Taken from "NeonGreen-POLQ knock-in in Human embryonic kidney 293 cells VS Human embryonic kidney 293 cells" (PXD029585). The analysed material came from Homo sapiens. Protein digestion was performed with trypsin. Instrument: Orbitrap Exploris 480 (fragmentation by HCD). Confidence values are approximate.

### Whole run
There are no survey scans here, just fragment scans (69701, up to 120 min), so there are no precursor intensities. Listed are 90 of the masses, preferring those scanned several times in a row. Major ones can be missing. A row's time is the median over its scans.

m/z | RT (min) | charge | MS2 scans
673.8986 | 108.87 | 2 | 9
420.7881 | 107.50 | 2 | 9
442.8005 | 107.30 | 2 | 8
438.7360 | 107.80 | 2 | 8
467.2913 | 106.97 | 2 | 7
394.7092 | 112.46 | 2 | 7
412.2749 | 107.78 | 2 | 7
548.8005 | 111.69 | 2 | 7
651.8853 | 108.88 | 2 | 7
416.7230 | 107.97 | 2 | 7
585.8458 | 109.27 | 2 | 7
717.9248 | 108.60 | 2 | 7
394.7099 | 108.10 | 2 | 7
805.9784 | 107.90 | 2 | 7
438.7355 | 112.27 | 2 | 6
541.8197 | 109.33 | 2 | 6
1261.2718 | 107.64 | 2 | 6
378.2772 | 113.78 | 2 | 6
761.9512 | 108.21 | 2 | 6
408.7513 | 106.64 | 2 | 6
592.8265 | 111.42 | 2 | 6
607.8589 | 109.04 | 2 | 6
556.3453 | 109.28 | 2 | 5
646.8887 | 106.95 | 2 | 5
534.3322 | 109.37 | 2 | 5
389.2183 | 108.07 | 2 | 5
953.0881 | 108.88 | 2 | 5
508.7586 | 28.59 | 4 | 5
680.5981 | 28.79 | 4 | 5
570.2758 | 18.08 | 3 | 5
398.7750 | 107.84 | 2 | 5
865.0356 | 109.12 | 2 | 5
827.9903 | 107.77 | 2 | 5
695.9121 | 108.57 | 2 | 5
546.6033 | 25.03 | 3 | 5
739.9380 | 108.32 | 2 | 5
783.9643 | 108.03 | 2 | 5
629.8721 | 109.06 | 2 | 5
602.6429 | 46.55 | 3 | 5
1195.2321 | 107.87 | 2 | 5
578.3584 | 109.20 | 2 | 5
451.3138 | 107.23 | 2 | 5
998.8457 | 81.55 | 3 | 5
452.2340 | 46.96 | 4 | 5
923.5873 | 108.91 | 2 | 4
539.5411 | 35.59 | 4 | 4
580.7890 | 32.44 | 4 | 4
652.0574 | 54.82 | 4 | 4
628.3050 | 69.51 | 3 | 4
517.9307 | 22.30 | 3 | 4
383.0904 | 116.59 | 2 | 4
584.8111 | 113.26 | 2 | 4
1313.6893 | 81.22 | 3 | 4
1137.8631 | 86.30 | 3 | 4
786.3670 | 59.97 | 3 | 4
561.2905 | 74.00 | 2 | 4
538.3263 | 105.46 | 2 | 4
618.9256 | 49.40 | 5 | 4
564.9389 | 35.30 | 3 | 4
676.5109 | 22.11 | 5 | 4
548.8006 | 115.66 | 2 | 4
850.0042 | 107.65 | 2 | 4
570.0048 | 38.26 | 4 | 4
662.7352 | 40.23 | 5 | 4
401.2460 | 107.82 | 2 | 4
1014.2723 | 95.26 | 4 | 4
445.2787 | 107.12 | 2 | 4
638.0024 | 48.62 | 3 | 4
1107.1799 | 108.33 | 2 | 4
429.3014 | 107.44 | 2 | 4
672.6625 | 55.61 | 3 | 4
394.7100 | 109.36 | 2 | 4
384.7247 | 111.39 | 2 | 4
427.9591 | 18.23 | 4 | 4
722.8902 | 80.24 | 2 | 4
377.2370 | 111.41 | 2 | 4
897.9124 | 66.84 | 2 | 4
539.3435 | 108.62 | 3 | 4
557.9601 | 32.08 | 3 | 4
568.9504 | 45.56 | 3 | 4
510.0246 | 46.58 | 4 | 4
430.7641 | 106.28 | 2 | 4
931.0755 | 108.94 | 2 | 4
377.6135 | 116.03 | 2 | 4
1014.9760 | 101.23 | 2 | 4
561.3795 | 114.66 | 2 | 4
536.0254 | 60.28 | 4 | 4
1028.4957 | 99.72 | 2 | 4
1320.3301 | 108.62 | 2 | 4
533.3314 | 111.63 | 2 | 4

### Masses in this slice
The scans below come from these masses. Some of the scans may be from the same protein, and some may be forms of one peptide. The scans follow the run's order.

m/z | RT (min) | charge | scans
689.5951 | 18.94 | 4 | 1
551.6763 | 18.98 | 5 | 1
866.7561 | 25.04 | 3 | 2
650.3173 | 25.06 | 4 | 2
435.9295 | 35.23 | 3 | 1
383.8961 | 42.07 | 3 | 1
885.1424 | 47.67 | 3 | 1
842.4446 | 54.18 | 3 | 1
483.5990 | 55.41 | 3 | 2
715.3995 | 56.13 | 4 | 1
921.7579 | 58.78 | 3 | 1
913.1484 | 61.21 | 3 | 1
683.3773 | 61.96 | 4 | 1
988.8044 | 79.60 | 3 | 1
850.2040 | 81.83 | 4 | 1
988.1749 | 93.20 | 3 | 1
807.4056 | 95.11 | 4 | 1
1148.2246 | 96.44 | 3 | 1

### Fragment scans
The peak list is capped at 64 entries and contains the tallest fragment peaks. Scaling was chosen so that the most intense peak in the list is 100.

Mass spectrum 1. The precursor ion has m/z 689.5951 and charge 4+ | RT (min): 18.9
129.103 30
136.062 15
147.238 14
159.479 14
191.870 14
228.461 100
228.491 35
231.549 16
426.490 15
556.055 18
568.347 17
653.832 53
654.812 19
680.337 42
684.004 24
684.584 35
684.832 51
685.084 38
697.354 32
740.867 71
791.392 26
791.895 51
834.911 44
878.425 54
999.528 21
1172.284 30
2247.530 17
Matched peaks:
- 568.35: b5
- 653.83: y12(2+)
- 684.83: precursor-H2O(4+)
- 685.08: precursor-NH3(4+)
- 697.35: y13(2+)
- 740.87: y14(2+)
- 791.39: y15(2+)
- 791.90: y15(2+) isotope
- 834.91: y16(2+)
- 878.43: y17(2+)
- 999.53: b9
Best hit: ALRVQQSSESSTSSPSQHEATPGARR via the M+1 peak [0.90]
From: Zinc finger CCCH domain-containing protein 11A (ZC3H11A, O75152)

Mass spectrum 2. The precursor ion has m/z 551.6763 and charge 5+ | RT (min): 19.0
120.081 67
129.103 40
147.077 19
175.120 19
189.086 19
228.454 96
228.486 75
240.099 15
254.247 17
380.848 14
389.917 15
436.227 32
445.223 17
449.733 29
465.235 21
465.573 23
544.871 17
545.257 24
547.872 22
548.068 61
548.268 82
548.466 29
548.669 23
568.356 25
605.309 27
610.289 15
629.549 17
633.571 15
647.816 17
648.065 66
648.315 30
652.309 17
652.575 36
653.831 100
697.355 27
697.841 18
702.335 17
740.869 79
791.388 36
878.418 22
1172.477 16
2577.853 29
Matched peaks:
- 175.12: y1
- 436.23: y12(3+)
- 465.24: y13(3+)
- 465.57: y13(3+) isotope
- 548.07: precursor-H2O(5+)
- 548.27: precursor-NH3(5+)
- 548.47: precursor-NH3(5+) isotope
- 548.67: precursor-NH3(5+) 2nd isotope
- 568.36: b5
- 605.31: y11(2+)
- 653.83: y12(2+)
- 697.36: y13(2+)
- 740.87: y14(2+)
- 791.39: y15(2+)
- 878.42: y17(2+)
Best hit: ALRVQQSSESSTSSPSQHEATPGARR [0.90]
From: Zinc finger CCCH domain-containing protein 11A (ZC3H11A, O75152)

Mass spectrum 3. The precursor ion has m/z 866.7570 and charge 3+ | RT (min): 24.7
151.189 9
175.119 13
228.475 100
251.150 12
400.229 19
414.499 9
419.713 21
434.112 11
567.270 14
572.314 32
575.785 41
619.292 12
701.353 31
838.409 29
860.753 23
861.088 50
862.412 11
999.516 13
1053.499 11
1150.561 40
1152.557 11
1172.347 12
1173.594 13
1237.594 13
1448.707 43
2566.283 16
Compared with scan 2, the neutral mass is about 156.10 Da lighter. The peaks in common include that scan's y1. Moved by the same mass, divided by the ion's charge: that scan's y12(2+) to 575.79 (y11(2+) here), y13(2+) to 619.29 (y12(2+) here).
Matched peaks:
- 175.12: y1
- 400.23: y4
- 419.71: y8(2+)
- 567.27: y11-NH3(2+)
- 572.31: y6
- 575.79: y11(2+)
- 619.29: y12(2+)
- 701.35: y7
- 838.41: y8
- 860.75: precursor-H2O(3+)
- 861.09: precursor-NH3(3+)
- 999.52: b9
- 1053.50: y10
- 1150.56: y11
- 1173.59: b11
- 1237.59: y12
- 1448.71: b14
Best hit: ALRVQQSSESSTSSPSQHEATPGAR [0.90]
From: Zinc finger CCCH domain-containing protein 11A (ZC3H11A, O75152) (or a close relative)

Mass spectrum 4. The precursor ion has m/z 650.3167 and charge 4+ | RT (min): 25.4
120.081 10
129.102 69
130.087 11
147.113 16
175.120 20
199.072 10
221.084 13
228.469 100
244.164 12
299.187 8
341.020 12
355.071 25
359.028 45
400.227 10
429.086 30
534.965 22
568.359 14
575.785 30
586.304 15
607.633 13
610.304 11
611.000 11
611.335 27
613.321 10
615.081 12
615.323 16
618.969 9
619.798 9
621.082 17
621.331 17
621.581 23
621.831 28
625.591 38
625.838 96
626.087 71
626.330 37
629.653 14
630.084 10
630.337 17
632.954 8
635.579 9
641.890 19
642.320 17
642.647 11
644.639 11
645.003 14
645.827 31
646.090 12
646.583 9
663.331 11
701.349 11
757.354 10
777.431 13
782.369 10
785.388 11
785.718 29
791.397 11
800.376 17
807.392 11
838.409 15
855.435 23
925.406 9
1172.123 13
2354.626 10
Same neutral mass as scan 3, at another charge. Recurring here: scan 3's y1, y4, y7, y8 and y11(2+).
Matched peaks:
- 175.12: y1
- 400.23: y4
- 568.36: b5
- 575.79: y11(2+)
- 610.30: y12-H2O(2+)
- 645.83: precursor-H2O(4+)
- 701.35: y7
- 800.38: y16(2+)
- 838.41: y8
Best hit: ALRVQQSSESSTSSPSQHEATPGAR [0.90]
From: Zinc finger CCCH domain-containing protein 11A (ZC3H11A, O75152) (or a close relative)

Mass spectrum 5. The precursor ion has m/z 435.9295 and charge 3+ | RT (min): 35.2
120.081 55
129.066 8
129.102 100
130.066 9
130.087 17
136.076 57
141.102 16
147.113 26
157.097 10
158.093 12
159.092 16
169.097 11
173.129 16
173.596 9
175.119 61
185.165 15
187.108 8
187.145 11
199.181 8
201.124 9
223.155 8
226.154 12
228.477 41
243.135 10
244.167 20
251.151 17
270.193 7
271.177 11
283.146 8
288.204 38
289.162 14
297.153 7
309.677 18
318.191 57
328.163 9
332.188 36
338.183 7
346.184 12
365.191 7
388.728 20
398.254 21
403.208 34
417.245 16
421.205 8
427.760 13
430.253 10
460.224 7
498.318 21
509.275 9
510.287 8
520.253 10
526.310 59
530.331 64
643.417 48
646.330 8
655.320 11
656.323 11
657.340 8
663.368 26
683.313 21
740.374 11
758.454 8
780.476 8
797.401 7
Matched peaks:
- 158.09: y1-NH3
- 175.12: y1
- 270.19: b2
- 271.18: y2-NH3
- 288.20: y2
- 332.19: b5(2+)
- 388.73: b6(2+)
- 398.25: b3
- 417.25: y3
- 430.25: precursor-NH3(3+)
- 498.32: a4
- 510.29: y8-NH3(2+)
- 526.31: b4
- 530.33: y4
- 643.42: y5
- 663.37: b5
- 780.48: y6
Best hit: RLQQHLLEIR [0.99]
From: Coiled-coil domain-containing protein 85C (CCDC85C, A6NKD9)
Probably co-isolated: WRFPARPGTTGGGGGGGR, 4+, precursor 436.73. Ions: y3 289.16, y4 346.18, y5 403.21, y6 460.22

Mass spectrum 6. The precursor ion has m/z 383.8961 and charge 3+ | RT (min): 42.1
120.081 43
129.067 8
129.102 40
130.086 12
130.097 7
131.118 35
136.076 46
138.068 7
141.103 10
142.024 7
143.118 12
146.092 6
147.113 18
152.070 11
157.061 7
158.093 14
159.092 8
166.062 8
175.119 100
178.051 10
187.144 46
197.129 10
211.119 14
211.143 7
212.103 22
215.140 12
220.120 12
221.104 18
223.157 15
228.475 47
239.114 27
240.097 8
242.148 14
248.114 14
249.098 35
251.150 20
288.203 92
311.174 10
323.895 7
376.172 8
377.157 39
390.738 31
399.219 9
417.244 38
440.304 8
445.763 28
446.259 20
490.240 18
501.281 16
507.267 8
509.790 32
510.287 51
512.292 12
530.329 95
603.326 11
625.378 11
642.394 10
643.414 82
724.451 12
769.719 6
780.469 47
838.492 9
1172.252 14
Relative to scan 5, the neutral mass is about 156.10 Da lighter. The peaks in common include scan 5's y1, y2, y3, y4, y5 and y6. Moved by the same mass: scan 5's b3 to 242.15 (b2 here), b5 to 507.27 (b4 here).
Matched peaks:
- 158.09: y1-NH3
- 175.12: y1
- 223.16: int(HL-CO)
- 242.15: b2
- 251.15: int(HL)
- 288.20: y2
- 390.74: y6(2+)
- 417.24: y3
- 445.76: y7-H2O(2+)
- 446.26: y7-NH3(2+)
- 490.24: b4-NH3
- 507.27: b4
- 509.79: y8-H2O(2+)
- 510.29: y8-NH3(2+)
- 530.33: y4
- 603.33: b5-NH3
- 643.41: y5
- 780.47: y6
Best hit: LQQHLLEIR [0.99]
From: Coiled-coil domain-containing protein 85C (CCDC85C, A6NKD9)

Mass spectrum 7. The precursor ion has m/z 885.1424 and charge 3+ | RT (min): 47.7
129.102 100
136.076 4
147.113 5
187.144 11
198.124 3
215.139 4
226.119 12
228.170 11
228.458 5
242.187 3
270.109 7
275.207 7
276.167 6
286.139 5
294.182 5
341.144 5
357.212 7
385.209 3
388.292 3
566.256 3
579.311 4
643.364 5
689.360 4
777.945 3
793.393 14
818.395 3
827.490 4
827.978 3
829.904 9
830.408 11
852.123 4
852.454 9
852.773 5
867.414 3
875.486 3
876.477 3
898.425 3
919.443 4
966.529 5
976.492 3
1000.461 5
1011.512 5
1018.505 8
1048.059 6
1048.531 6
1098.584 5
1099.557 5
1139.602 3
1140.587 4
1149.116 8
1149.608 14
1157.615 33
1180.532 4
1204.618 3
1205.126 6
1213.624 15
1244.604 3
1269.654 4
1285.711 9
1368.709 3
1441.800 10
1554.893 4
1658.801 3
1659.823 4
Matched peaks:
- 129.10: y1-H2O
- 136.08: imm Y
- 147.11: y1
- 228.17: b2
- 275.21: y2
- 357.21: b3
- 385.21: int(DVLG)
- 388.29: y3
- 579.31: y10(2+)
- 643.36: y11(2+)
- 777.95: y14(2+)
- 827.49: y15(2+)
- 852.12: y22(3+)
- 852.45: y22(3+) isotope
- 867.41: b7-H2O
- 875.49: y7
- 876.48: y16-NH3(2+)
- 966.53: y17(2+)
- 1000.46: b8
- 1048.06: y18(2+)
- 1098.58: y19(2+)
- 1139.60: y10-H2O
- 1140.59: y10-NH3
- 1149.12: y20(2+)
- 1149.61: y20(2+) isotope
- 1157.62: y10
- 1204.62: y21-H2O(2+)
- 1205.13: y21-NH3(2+)
- 1213.62: y21(2+)
- 1269.65: b11
- 1285.71: y11
- 1368.71: b12
- 1441.80: y13
- 1554.89: y14
Best hit: VKETTYYDVLGVKPNATQEELKK [0.99]
From: DnaJ homolog subfamily A member 1 (DNAJA1, P31689)

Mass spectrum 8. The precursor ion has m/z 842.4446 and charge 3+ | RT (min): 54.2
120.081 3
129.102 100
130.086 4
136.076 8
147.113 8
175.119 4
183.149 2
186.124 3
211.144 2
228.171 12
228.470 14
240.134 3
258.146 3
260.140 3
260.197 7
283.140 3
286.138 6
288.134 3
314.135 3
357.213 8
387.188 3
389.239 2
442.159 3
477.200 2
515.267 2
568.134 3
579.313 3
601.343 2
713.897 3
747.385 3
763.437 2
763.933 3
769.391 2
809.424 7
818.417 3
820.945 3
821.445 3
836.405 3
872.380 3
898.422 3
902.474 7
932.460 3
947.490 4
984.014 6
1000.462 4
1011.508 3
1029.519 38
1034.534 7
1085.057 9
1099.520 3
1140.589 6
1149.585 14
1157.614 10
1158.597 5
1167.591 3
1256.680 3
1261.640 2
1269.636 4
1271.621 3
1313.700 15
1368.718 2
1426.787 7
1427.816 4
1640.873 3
Against scan 7, the neutral mass is about 128.09 Da lighter. The peaks in common include that scan's b2, b3, b8, b11, b12 and y1. Shifted by that mass, divided by the ion's charge: scan 7's y3 to 260.20 (y2 here), y7 to 747.39 (y6 here), y10 to 1029.52 (y9 here), y10(2+) to 515.27 (y9(2+) here), y11 to 1157.61 (y10 here).
Matched peaks:
- 129.10: y1-H2O
- 130.09: y1-NH3
- 136.08: imm Y
- 147.11: y1
- 211.14: b2-NH3
- 228.17: b2
- 240.13: int(KE-H2O)
- 258.15: int(KE)
- 260.20: y2
- 283.14: int(PNA)
- 357.21: b3
- 389.24: y3
- 442.16: int(YYD)
- 515.27: y9(2+)
- 579.31: y10(2+)
- 713.90: y13(2+)
- 747.39: y6
- 763.44: y14(2+)
- 763.93: y14(2+) isotope
- 809.42: y21(3+)
- 818.42: y7
- 820.95: y15(2+)
- 821.45: y15(2+) isotope
- 902.47: y16(2+)
- 932.46: y8
- 984.01: y17(2+)
- 1000.46: b8
- 1011.51: y9-H2O
- 1029.52: y9
- 1034.53: y18(2+)
- 1085.06: y19(2+)
- 1099.52: b9
- 1140.59: y10-NH3
- 1149.59: y20(2+)
- 1157.61: y10
- 1256.68: y11
- 1269.64: b11
- 1313.70: y12
- 1368.72: b12
- 1426.79: y13
- 1640.87: y15
Best hit: VKETTYYDVLGVKPNATQEELK [0.99]
From: DnaJ homolog subfamily A member 1 (DNAJA1, P31689)

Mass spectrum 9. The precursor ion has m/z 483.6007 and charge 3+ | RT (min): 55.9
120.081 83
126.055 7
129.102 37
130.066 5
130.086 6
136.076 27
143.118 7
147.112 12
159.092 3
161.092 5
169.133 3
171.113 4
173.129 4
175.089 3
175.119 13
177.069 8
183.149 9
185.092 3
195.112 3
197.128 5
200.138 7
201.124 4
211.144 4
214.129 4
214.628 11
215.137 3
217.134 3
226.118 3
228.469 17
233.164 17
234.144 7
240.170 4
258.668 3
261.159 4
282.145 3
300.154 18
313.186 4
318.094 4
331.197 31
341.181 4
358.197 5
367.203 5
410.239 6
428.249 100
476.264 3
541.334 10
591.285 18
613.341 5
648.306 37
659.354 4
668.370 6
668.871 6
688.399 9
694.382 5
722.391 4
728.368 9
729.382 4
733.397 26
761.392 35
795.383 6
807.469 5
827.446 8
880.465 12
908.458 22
Matched peaks:
- 120.08: imm F
- 129.10: y1-H2O
- 130.09: y1-NH3
- 136.08: imm Y
- 143.12: int(GL-CO)
- 147.11: y1
- 171.11: int(GL)
- 183.15: int(LP-CO)
- 185.09: int(PS)
- 195.11: int(PP)
- 211.14: int(LP)
- 214.13: b2
- 214.63: y4(2+)
- 233.16: int(LF-CO)
- 234.14: y2
- 261.16: int(LF)
- 282.15: int(PPS)
- 313.19: y3-H2O
- 331.20: y3
- 410.24: y4-H2O
- 428.25: y4
- 476.26: b4
- 541.33: y5
- 591.29: b5
- 648.31: b6
- 688.40: y6
- 733.40: a7
- 761.39: b7
- 880.47: a8
- 908.46: b8
Best hit: GRYVDGLFLPPSK [0.99]
From: Zinc finger CCCH domain-containing protein 11A (ZC3H11A, O75152) (or a close relative)

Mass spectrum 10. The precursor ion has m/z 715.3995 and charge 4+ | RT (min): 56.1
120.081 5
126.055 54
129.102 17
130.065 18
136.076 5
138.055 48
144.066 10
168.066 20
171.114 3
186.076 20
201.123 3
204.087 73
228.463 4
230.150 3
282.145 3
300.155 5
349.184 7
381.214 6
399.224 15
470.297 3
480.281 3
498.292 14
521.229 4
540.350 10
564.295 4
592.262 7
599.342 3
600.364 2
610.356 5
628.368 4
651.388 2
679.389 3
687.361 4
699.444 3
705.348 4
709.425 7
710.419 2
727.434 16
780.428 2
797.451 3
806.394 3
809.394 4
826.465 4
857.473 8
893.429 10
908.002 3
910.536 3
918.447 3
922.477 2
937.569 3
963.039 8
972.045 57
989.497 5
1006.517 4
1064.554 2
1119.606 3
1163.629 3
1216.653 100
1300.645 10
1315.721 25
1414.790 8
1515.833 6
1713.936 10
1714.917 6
Matched peaks:
- 129.10: y1-H2O
- 171.11: b2
- 282.15: b3-H2O
- 300.16: b3
- 399.22: y7(2+)
- 540.35: y5
- 651.39: y6-H2O
- 780.43: y7-NH3
- 797.45: y7
- 809.39: b8
- 910.54: y8
- 922.48: b9
- 1064.55: b11
- 1163.63: b12
Best hit: AVEMHAAVIAAVKPLSSSSVLQEPPAKK [0.90]
From: Zinc finger CCCH domain-containing protein 11A (ZC3H11A, O75152)

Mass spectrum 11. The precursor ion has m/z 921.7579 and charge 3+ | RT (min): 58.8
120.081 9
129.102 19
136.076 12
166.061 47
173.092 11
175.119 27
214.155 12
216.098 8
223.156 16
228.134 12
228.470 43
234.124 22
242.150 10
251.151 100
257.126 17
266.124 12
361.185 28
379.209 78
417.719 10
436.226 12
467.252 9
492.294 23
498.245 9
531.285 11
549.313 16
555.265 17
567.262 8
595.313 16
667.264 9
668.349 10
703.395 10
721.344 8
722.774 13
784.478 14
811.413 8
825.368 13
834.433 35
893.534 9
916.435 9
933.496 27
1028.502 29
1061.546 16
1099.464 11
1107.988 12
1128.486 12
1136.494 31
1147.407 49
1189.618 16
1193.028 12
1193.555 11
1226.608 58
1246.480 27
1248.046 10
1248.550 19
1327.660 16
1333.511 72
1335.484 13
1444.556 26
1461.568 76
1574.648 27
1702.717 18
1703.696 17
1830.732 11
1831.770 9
Matched peaks:
- 175.12: y1
- 214.16: int(QI-CO)
- 216.10: int(QS)
- 223.16: a2
- 228.13: int(VQ)
- 242.15: int(QI)
- 251.15: b2
- 257.13: int(QQ)
- 266.12: int(HQ)
- 361.19: y3
- 379.21: b3
- 417.72: b8(2+)
- 467.25: b9(2+)
- 492.29: b4
- 498.25: y4
- 531.29: b10(2+)
- 549.31: b5
- 555.27: y5
- 595.31: b11(2+)
- 667.26: y12(2+)
- 703.40: b7
- 722.77: y13-NH3(2+)
- 834.43: b8
- 933.50: b9
- 1061.55: b10
- 1099.46: y20-NH3(2+)
- 1107.99: y20(2+)
- 1136.49: y21(2+)
- 1147.41: y10
- 1189.62: b11
- 1193.03: y22(2+)
- 1193.56: b22-NH3(2+)
- 1246.48: y11
- 1248.05: y23-H2O(2+)
- 1248.55: y23-NH3(2+)
- 1333.51: y12
- 1444.56: y13-NH3
- 1461.57: y13
- 1574.65: y14
- 1702.72: y15
Best hit: IHQIGPGMVQQIQSVCM(ox)E(-h2o)CQGHGER [0.85]
From: DnaJ homolog subfamily A member 1 (DNAJA1, P31689)

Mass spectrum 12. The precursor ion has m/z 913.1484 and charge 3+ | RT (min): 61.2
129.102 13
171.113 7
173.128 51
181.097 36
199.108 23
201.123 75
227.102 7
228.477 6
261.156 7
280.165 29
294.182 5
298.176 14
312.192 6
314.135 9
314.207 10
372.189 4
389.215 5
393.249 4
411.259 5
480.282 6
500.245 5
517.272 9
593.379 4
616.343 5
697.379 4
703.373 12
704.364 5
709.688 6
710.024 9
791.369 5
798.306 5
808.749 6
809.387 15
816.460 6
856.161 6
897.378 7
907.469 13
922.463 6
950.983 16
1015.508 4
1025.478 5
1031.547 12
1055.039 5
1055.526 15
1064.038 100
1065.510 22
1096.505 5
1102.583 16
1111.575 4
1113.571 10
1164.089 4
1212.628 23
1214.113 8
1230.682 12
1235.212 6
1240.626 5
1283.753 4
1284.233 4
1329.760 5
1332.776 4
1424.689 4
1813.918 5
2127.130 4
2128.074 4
Matched peaks:
- 129.10: y1-H2O
- 171.11: int(PT-CO)
- 173.13: a2
- 181.10: int(PT-H2O)
- 199.11: int(PT)
- 201.12: b2
- 227.10: int(PE)
- 261.16: y2
- 280.17: int(PTV-H2O)
- 294.18: int(LPT-H2O)
- 298.18: int(PTV)
- 312.19: int(LPT)
- 314.14: int(PES)
- 314.21: b3
- 372.19: y3-NH3
- 389.22: y3
- 393.25: b4-H2O
- 411.26: b4
- 500.25: y4-NH3
- 517.27: y4
- 616.34: y5
- 703.37: y6
- 808.75: y22(3+)
- 816.46: y7
- 907.47: y16(2+)
- 950.98: y17(2+)
- 1015.51: y18(2+)
- 1031.55: y9
- 1055.04: y19-H2O(2+)
- 1055.53: y19-NH3(2+)
- 1064.04: y19(2+)
- 1102.58: y10
- 1113.57: y20(2+)
- 1164.09: y21(2+)
- 1212.63: y22(2+)
- 1230.68: y11
- 1329.76: y12
- 1813.92: y16
Best hit: TVLPTVPESPEEEVKASQLSVQQNK [0.99]
From: Zinc finger CCCH domain-containing protein 11A (ZC3H11A, O75152)

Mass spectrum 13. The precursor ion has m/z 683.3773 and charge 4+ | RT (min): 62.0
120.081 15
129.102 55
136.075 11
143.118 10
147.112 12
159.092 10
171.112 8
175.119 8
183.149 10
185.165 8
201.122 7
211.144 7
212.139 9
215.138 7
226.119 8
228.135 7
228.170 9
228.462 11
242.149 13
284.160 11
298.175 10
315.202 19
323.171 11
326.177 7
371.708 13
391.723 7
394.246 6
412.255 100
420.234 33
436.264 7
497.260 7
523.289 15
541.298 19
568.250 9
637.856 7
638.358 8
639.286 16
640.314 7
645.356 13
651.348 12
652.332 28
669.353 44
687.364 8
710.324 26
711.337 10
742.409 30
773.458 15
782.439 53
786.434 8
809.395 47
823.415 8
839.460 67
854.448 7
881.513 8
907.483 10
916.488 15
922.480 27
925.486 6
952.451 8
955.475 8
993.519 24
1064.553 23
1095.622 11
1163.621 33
Relative to scan 10, this peptide measures about 128.09 Da lighter. The peaks in common include that scan's b2, b8, b9, b11 and b12. Moved by the same mass: that scan's y5 to 412.26 (y4 here), y7 to 669.35 (y6 here), y8 to 782.44 (y7 here).
Matched peaks:
- 129.10: y1-H2O
- 143.12: a2
- 147.11: y1
- 171.11: b2
- 183.15: int(PL-CO)
- 201.12: y2-NH3
- 211.14: int(PL)
- 242.15: int(LQ)
- 298.18: y3-NH3
- 315.20: y3
- 326.18: y6-H2O(2+)
- 391.72: y7(2+)
- 394.25: y4-H2O
- 412.26: y4
- 497.26: b10(2+)
- 523.29: y15(3+)
- 541.30: y5
- 568.25: b5
- 639.29: b6
- 651.35: y6-H2O
- 652.33: y6-NH3
- 669.35: y6
- 710.32: b7
- 782.44: y7
- 786.43: b16-NH3(2+)
- 809.40: b8
- 881.51: y8
- 916.49: b19-H2O(2+)
- 922.48: b9
- 925.49: b19(2+)
- 993.52: b10
- 1064.55: b11
- 1163.62: b12
Best hit: AVEMHAAVIAAVKPLSSSSVLQEPPAK [0.99]
From: Zinc finger CCCH domain-containing protein 11A (ZC3H11A, O75152)
Probably co-isolated: VKPTFSLPPQLPPPVNTSK, 3+, precursor 683.06. Ions: b2 228.17, y6 645.36, y7 742.41, b7 773.46, y8 839.46, b10 1095.62

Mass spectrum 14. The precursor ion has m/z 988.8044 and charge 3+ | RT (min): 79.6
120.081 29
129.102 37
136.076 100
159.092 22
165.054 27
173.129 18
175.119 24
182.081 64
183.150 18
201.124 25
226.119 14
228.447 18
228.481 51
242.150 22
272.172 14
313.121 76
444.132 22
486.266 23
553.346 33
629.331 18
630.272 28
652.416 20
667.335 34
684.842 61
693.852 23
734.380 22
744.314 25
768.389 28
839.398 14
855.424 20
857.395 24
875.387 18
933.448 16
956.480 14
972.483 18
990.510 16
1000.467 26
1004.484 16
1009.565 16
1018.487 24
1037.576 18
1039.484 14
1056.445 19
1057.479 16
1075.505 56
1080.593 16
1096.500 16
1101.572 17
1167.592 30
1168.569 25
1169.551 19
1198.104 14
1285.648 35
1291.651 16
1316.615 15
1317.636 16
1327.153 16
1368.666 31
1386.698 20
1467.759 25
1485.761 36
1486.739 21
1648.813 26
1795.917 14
Matched peaks:
- 120.08: imm F
- 136.08: imm Y
- 173.13: a2
- 182.08: y1
- 201.12: b2
- 313.12: y2
- 667.34: b6
- 684.84: b13-H2O(2+)
- 693.85: b13(2+)
- 734.38: b14-H2O(2+)
- 768.39: b7
- 855.42: b8
- 1000.47: b9-H2O
- 1018.49: b9
- 1056.45: y9
- 1057.48: b10-H2O
- 1075.51: b10
- 1198.10: b21(2+)
- 1285.65: b12
- 1317.64: b24-H2O(2+)
- 1368.67: b13-H2O
- 1386.70: b13
- 1467.76: b14-H2O
- 1485.76: b14
- 1648.81: b15
- 1795.92: b16
Best hit: VTETVHTSYGPITVYFLNKEDEGAMY [0.99]
From: Uncharacterized protein C15orf61 (C15orf61, A6NNL5)

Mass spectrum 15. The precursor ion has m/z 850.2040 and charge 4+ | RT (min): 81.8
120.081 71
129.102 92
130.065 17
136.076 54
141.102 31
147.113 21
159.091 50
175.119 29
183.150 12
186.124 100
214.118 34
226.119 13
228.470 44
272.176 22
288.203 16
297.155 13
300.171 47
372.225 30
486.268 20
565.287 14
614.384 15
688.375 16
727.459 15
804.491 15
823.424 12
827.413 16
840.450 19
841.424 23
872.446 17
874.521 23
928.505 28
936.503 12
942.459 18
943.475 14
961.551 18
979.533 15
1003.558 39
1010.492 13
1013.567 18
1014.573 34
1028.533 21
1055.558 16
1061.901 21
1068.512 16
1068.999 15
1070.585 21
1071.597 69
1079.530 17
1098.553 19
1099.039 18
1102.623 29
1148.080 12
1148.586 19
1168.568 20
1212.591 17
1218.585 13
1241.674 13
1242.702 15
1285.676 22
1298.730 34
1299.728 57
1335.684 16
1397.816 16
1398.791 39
Matched peaks: -
Best hit: no reliable match

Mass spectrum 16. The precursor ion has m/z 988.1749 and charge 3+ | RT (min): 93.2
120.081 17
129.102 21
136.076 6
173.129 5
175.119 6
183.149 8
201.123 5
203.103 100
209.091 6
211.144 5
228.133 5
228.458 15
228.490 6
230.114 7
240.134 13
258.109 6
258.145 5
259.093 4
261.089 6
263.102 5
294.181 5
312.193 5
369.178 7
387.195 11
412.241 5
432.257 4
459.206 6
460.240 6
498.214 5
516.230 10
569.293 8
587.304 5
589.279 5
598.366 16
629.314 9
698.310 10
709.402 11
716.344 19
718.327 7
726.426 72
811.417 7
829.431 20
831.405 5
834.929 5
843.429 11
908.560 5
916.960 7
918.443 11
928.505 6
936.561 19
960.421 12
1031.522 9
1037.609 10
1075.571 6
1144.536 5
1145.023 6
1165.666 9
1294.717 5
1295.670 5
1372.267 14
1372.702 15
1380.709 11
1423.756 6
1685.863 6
Matched peaks:
- 120.08: imm F
- 173.13: int(LS-CO)
- 183.15: int(PL-CO)
- 201.12: int(LS)
- 203.10: y2
- 211.14: int(PL)
- 230.11: int(TQ)
- 240.13: int(EK-H2O)
- 258.11: int(QE)
- 258.15: int(EK)
- 259.09: int(EE)
- 263.10: int(FD)
- 294.18: int(PLT-H2O)
- 312.19: int(PLT)
- 412.24: b7(2+)
- 459.21: int(SLEE)
- 460.24: y4
- 516.23: int(EEKE)
- 569.29: int(PLTQE)
- 589.28: y5
- 598.37: b5
- 709.40: b6-NH3
- 718.33: y6
- 726.43: b6
- 831.41: y7
- 843.43: b14(2+)
- 908.56: a8
- 916.96: b15(2+)
- 918.44: y8
- 936.56: b8
- 1031.52: y9
- 1037.61: b9
- 1165.67: b10
- 1294.72: b11
- 1380.71: b23(2+)
- 1423.76: b12
- 1685.86: b14
Best hit: QRLSIQPLTQEEFDFVLSLEEKEPS [0.99]
From: Thymocyte nuclear protein 1 (THYN1, Q9P016)

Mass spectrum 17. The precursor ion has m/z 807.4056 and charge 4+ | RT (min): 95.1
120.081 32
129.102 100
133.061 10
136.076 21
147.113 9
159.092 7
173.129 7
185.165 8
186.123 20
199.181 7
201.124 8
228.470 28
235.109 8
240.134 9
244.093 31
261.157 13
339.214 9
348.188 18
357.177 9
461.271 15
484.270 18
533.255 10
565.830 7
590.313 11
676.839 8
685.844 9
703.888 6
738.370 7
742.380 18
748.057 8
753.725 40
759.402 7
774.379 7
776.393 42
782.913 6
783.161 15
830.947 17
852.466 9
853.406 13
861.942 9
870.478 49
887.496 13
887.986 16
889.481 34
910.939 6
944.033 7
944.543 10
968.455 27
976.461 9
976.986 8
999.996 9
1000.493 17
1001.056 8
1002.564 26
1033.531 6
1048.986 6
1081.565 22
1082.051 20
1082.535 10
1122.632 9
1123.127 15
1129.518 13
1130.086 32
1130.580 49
Matched peaks:
- 120.08: imm F
- 129.10: y1-H2O
- 147.11: y1
- 159.09: imm W
- 173.13: int(LS-CO)
- 186.12: y2-H2O
- 201.12: int(LS)
- 261.16: y3
- 339.21: b3-H3PO4
- 348.19: y4
- 461.27: y5
- 484.27: b10-H3PO4(2+)
- 533.26: b10(2+)
- 565.83: y10(2+)
- 590.31: y6
- 703.89: y12(2+)
- 742.38: b8-H3PO4
- 753.73: y20(3+)
- 776.39: y7
- 782.91: precursor-H3PO4(4+)
- 783.16: precursor-H3PO4(4+) isotope
- 853.41: b16(2+)
- 861.94: b17-H3PO4(2+)
- 870.48: b9-H3PO4
- 889.48: y8
- 910.94: b17(2+)
- 968.46: b9
- 1000.00: b19-H3PO4(2+)
- 1000.49: b19-H3PO4(2+) isotope
- 1002.56: y9
- 1048.99: b19(2+)
- 1081.57: y19(2+)
- 1130.09: y20(2+)
- 1130.58: y20(2+) isotope
Best hit: RLS(ph)SASTGKPPLSVEDDFEKLIWEISGGK [0.40]; RLSSAS(ph)TGKPPLSVEDDFEKLIWEISGGK [0.25]; RLSS(ph)ASTGKPPLSVEDDFEKLIWEISGGK [0.20]; RLSSAST(ph)GKPPLSVEDDFEKLIWEISGGK [0.10]
From: Zinc finger CCCH domain-containing protein 11A (ZC3H11A, O75152)

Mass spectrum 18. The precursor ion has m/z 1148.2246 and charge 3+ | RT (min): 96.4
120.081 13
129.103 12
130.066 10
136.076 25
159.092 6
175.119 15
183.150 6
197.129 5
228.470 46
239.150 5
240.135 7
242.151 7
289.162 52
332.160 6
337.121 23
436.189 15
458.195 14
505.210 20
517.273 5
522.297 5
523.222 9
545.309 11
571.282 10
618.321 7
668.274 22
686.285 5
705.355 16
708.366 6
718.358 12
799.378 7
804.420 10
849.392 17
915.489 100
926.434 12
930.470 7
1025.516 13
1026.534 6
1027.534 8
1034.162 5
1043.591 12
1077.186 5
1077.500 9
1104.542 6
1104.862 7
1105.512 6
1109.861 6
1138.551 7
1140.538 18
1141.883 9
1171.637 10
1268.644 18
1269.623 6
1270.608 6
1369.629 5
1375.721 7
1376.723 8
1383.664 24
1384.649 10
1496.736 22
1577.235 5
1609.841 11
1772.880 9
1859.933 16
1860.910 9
Matched peaks:
- 120.08: imm F
- 175.12: y1
- 289.16: y2
- 458.20: b4
- 517.27: y4
- 522.30: y9(2+)
- 571.28: b5
- 618.32: y5
- 705.36: y6
- 718.36: b6
- 849.39: b7
- 915.49: y8
- 926.43: b16(2+)
- 1043.59: y9
- 1077.19: y28(3+)
- 1171.64: y10
- 1375.72: y12
- 1376.72: y12 isotope
Best hit: RGEDLFMCMDIQLVEALCGFQKPISTLDNR [0.90]
From: DnaJ homolog subfamily A member 1 (DNAJA1, P31689)

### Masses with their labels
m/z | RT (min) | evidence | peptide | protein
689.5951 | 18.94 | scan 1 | ALRVQQSSESSTSSPSQHEATPGARR via the M+1 peak | ZC3H11A
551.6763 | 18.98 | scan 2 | ALRVQQSSESSTSSPSQHEATPGARR | ZC3H11A
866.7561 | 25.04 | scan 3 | ALRVQQSSESSTSSPSQHEATPGAR | ZC3H11A (or a close relative)
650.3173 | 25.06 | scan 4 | ALRVQQSSESSTSSPSQHEATPGAR | ZC3H11A (or a close relative)
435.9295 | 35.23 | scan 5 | RLQQHLLEIR | CCDC85C
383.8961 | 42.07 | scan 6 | LQQHLLEIR | CCDC85C
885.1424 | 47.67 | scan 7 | VKETTYYDVLGVKPNATQEELKK | DNAJA1
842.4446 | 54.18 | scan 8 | VKETTYYDVLGVKPNATQEELK | DNAJA1
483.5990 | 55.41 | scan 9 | GRYVDGLFLPPSK | ZC3H11A (or a close relative)
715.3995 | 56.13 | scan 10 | AVEMHAAVIAAVKPLSSSSVLQEPPAKK | ZC3H11A
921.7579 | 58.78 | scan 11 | IHQIGPGMVQQIQSVCM(ox)E(-h2o)CQGHGER | DNAJA1
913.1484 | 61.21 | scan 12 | TVLPTVPESPEEEVKASQLSVQQNK | ZC3H11A
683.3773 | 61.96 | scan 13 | AVEMHAAVIAAVKPLSSSSVLQEPPAK | ZC3H11A
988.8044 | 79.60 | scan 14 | VTETVHTSYGPITVYFLNKEDEGAMY | C15orf61
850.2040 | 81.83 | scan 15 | not assigned | -
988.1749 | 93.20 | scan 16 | QRLSIQPLTQEEFDFVLSLEEKEPS | THYN1
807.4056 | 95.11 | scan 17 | RLS(ph)SASTGKPPLSVEDDFEKLIWEISGGK (site uncertain) | ZC3H11A
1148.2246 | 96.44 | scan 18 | RGEDLFMCMDIQLVEALCGFQKPISTLDNR | DNAJA1

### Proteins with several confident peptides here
- Scans 1, 2, 3, 4, 9, 10, 12, 13 and 17: 7 peptides of Zinc finger CCCH domain-containing protein 11A (ZC3H11A, O75152). These scans cover residues 87-124, 482-507, 672-699 and 756-784 of its 810 residues. 2 of the peptides could also come from a close relative.
- Scans 5 and 6: 2 peptides of Coiled-coil domain-containing protein 85C (CCDC85C, A6NKD9). These scans cover residues 59-68 of its 419 residues.
- Scans 7, 8, 11 and 18: 4 peptides of DnaJ homolog subfamily A member 1 (DNAJA1, P31689). These scans cover residues 2-24, 162-186 and 254-283 of its 397 residues.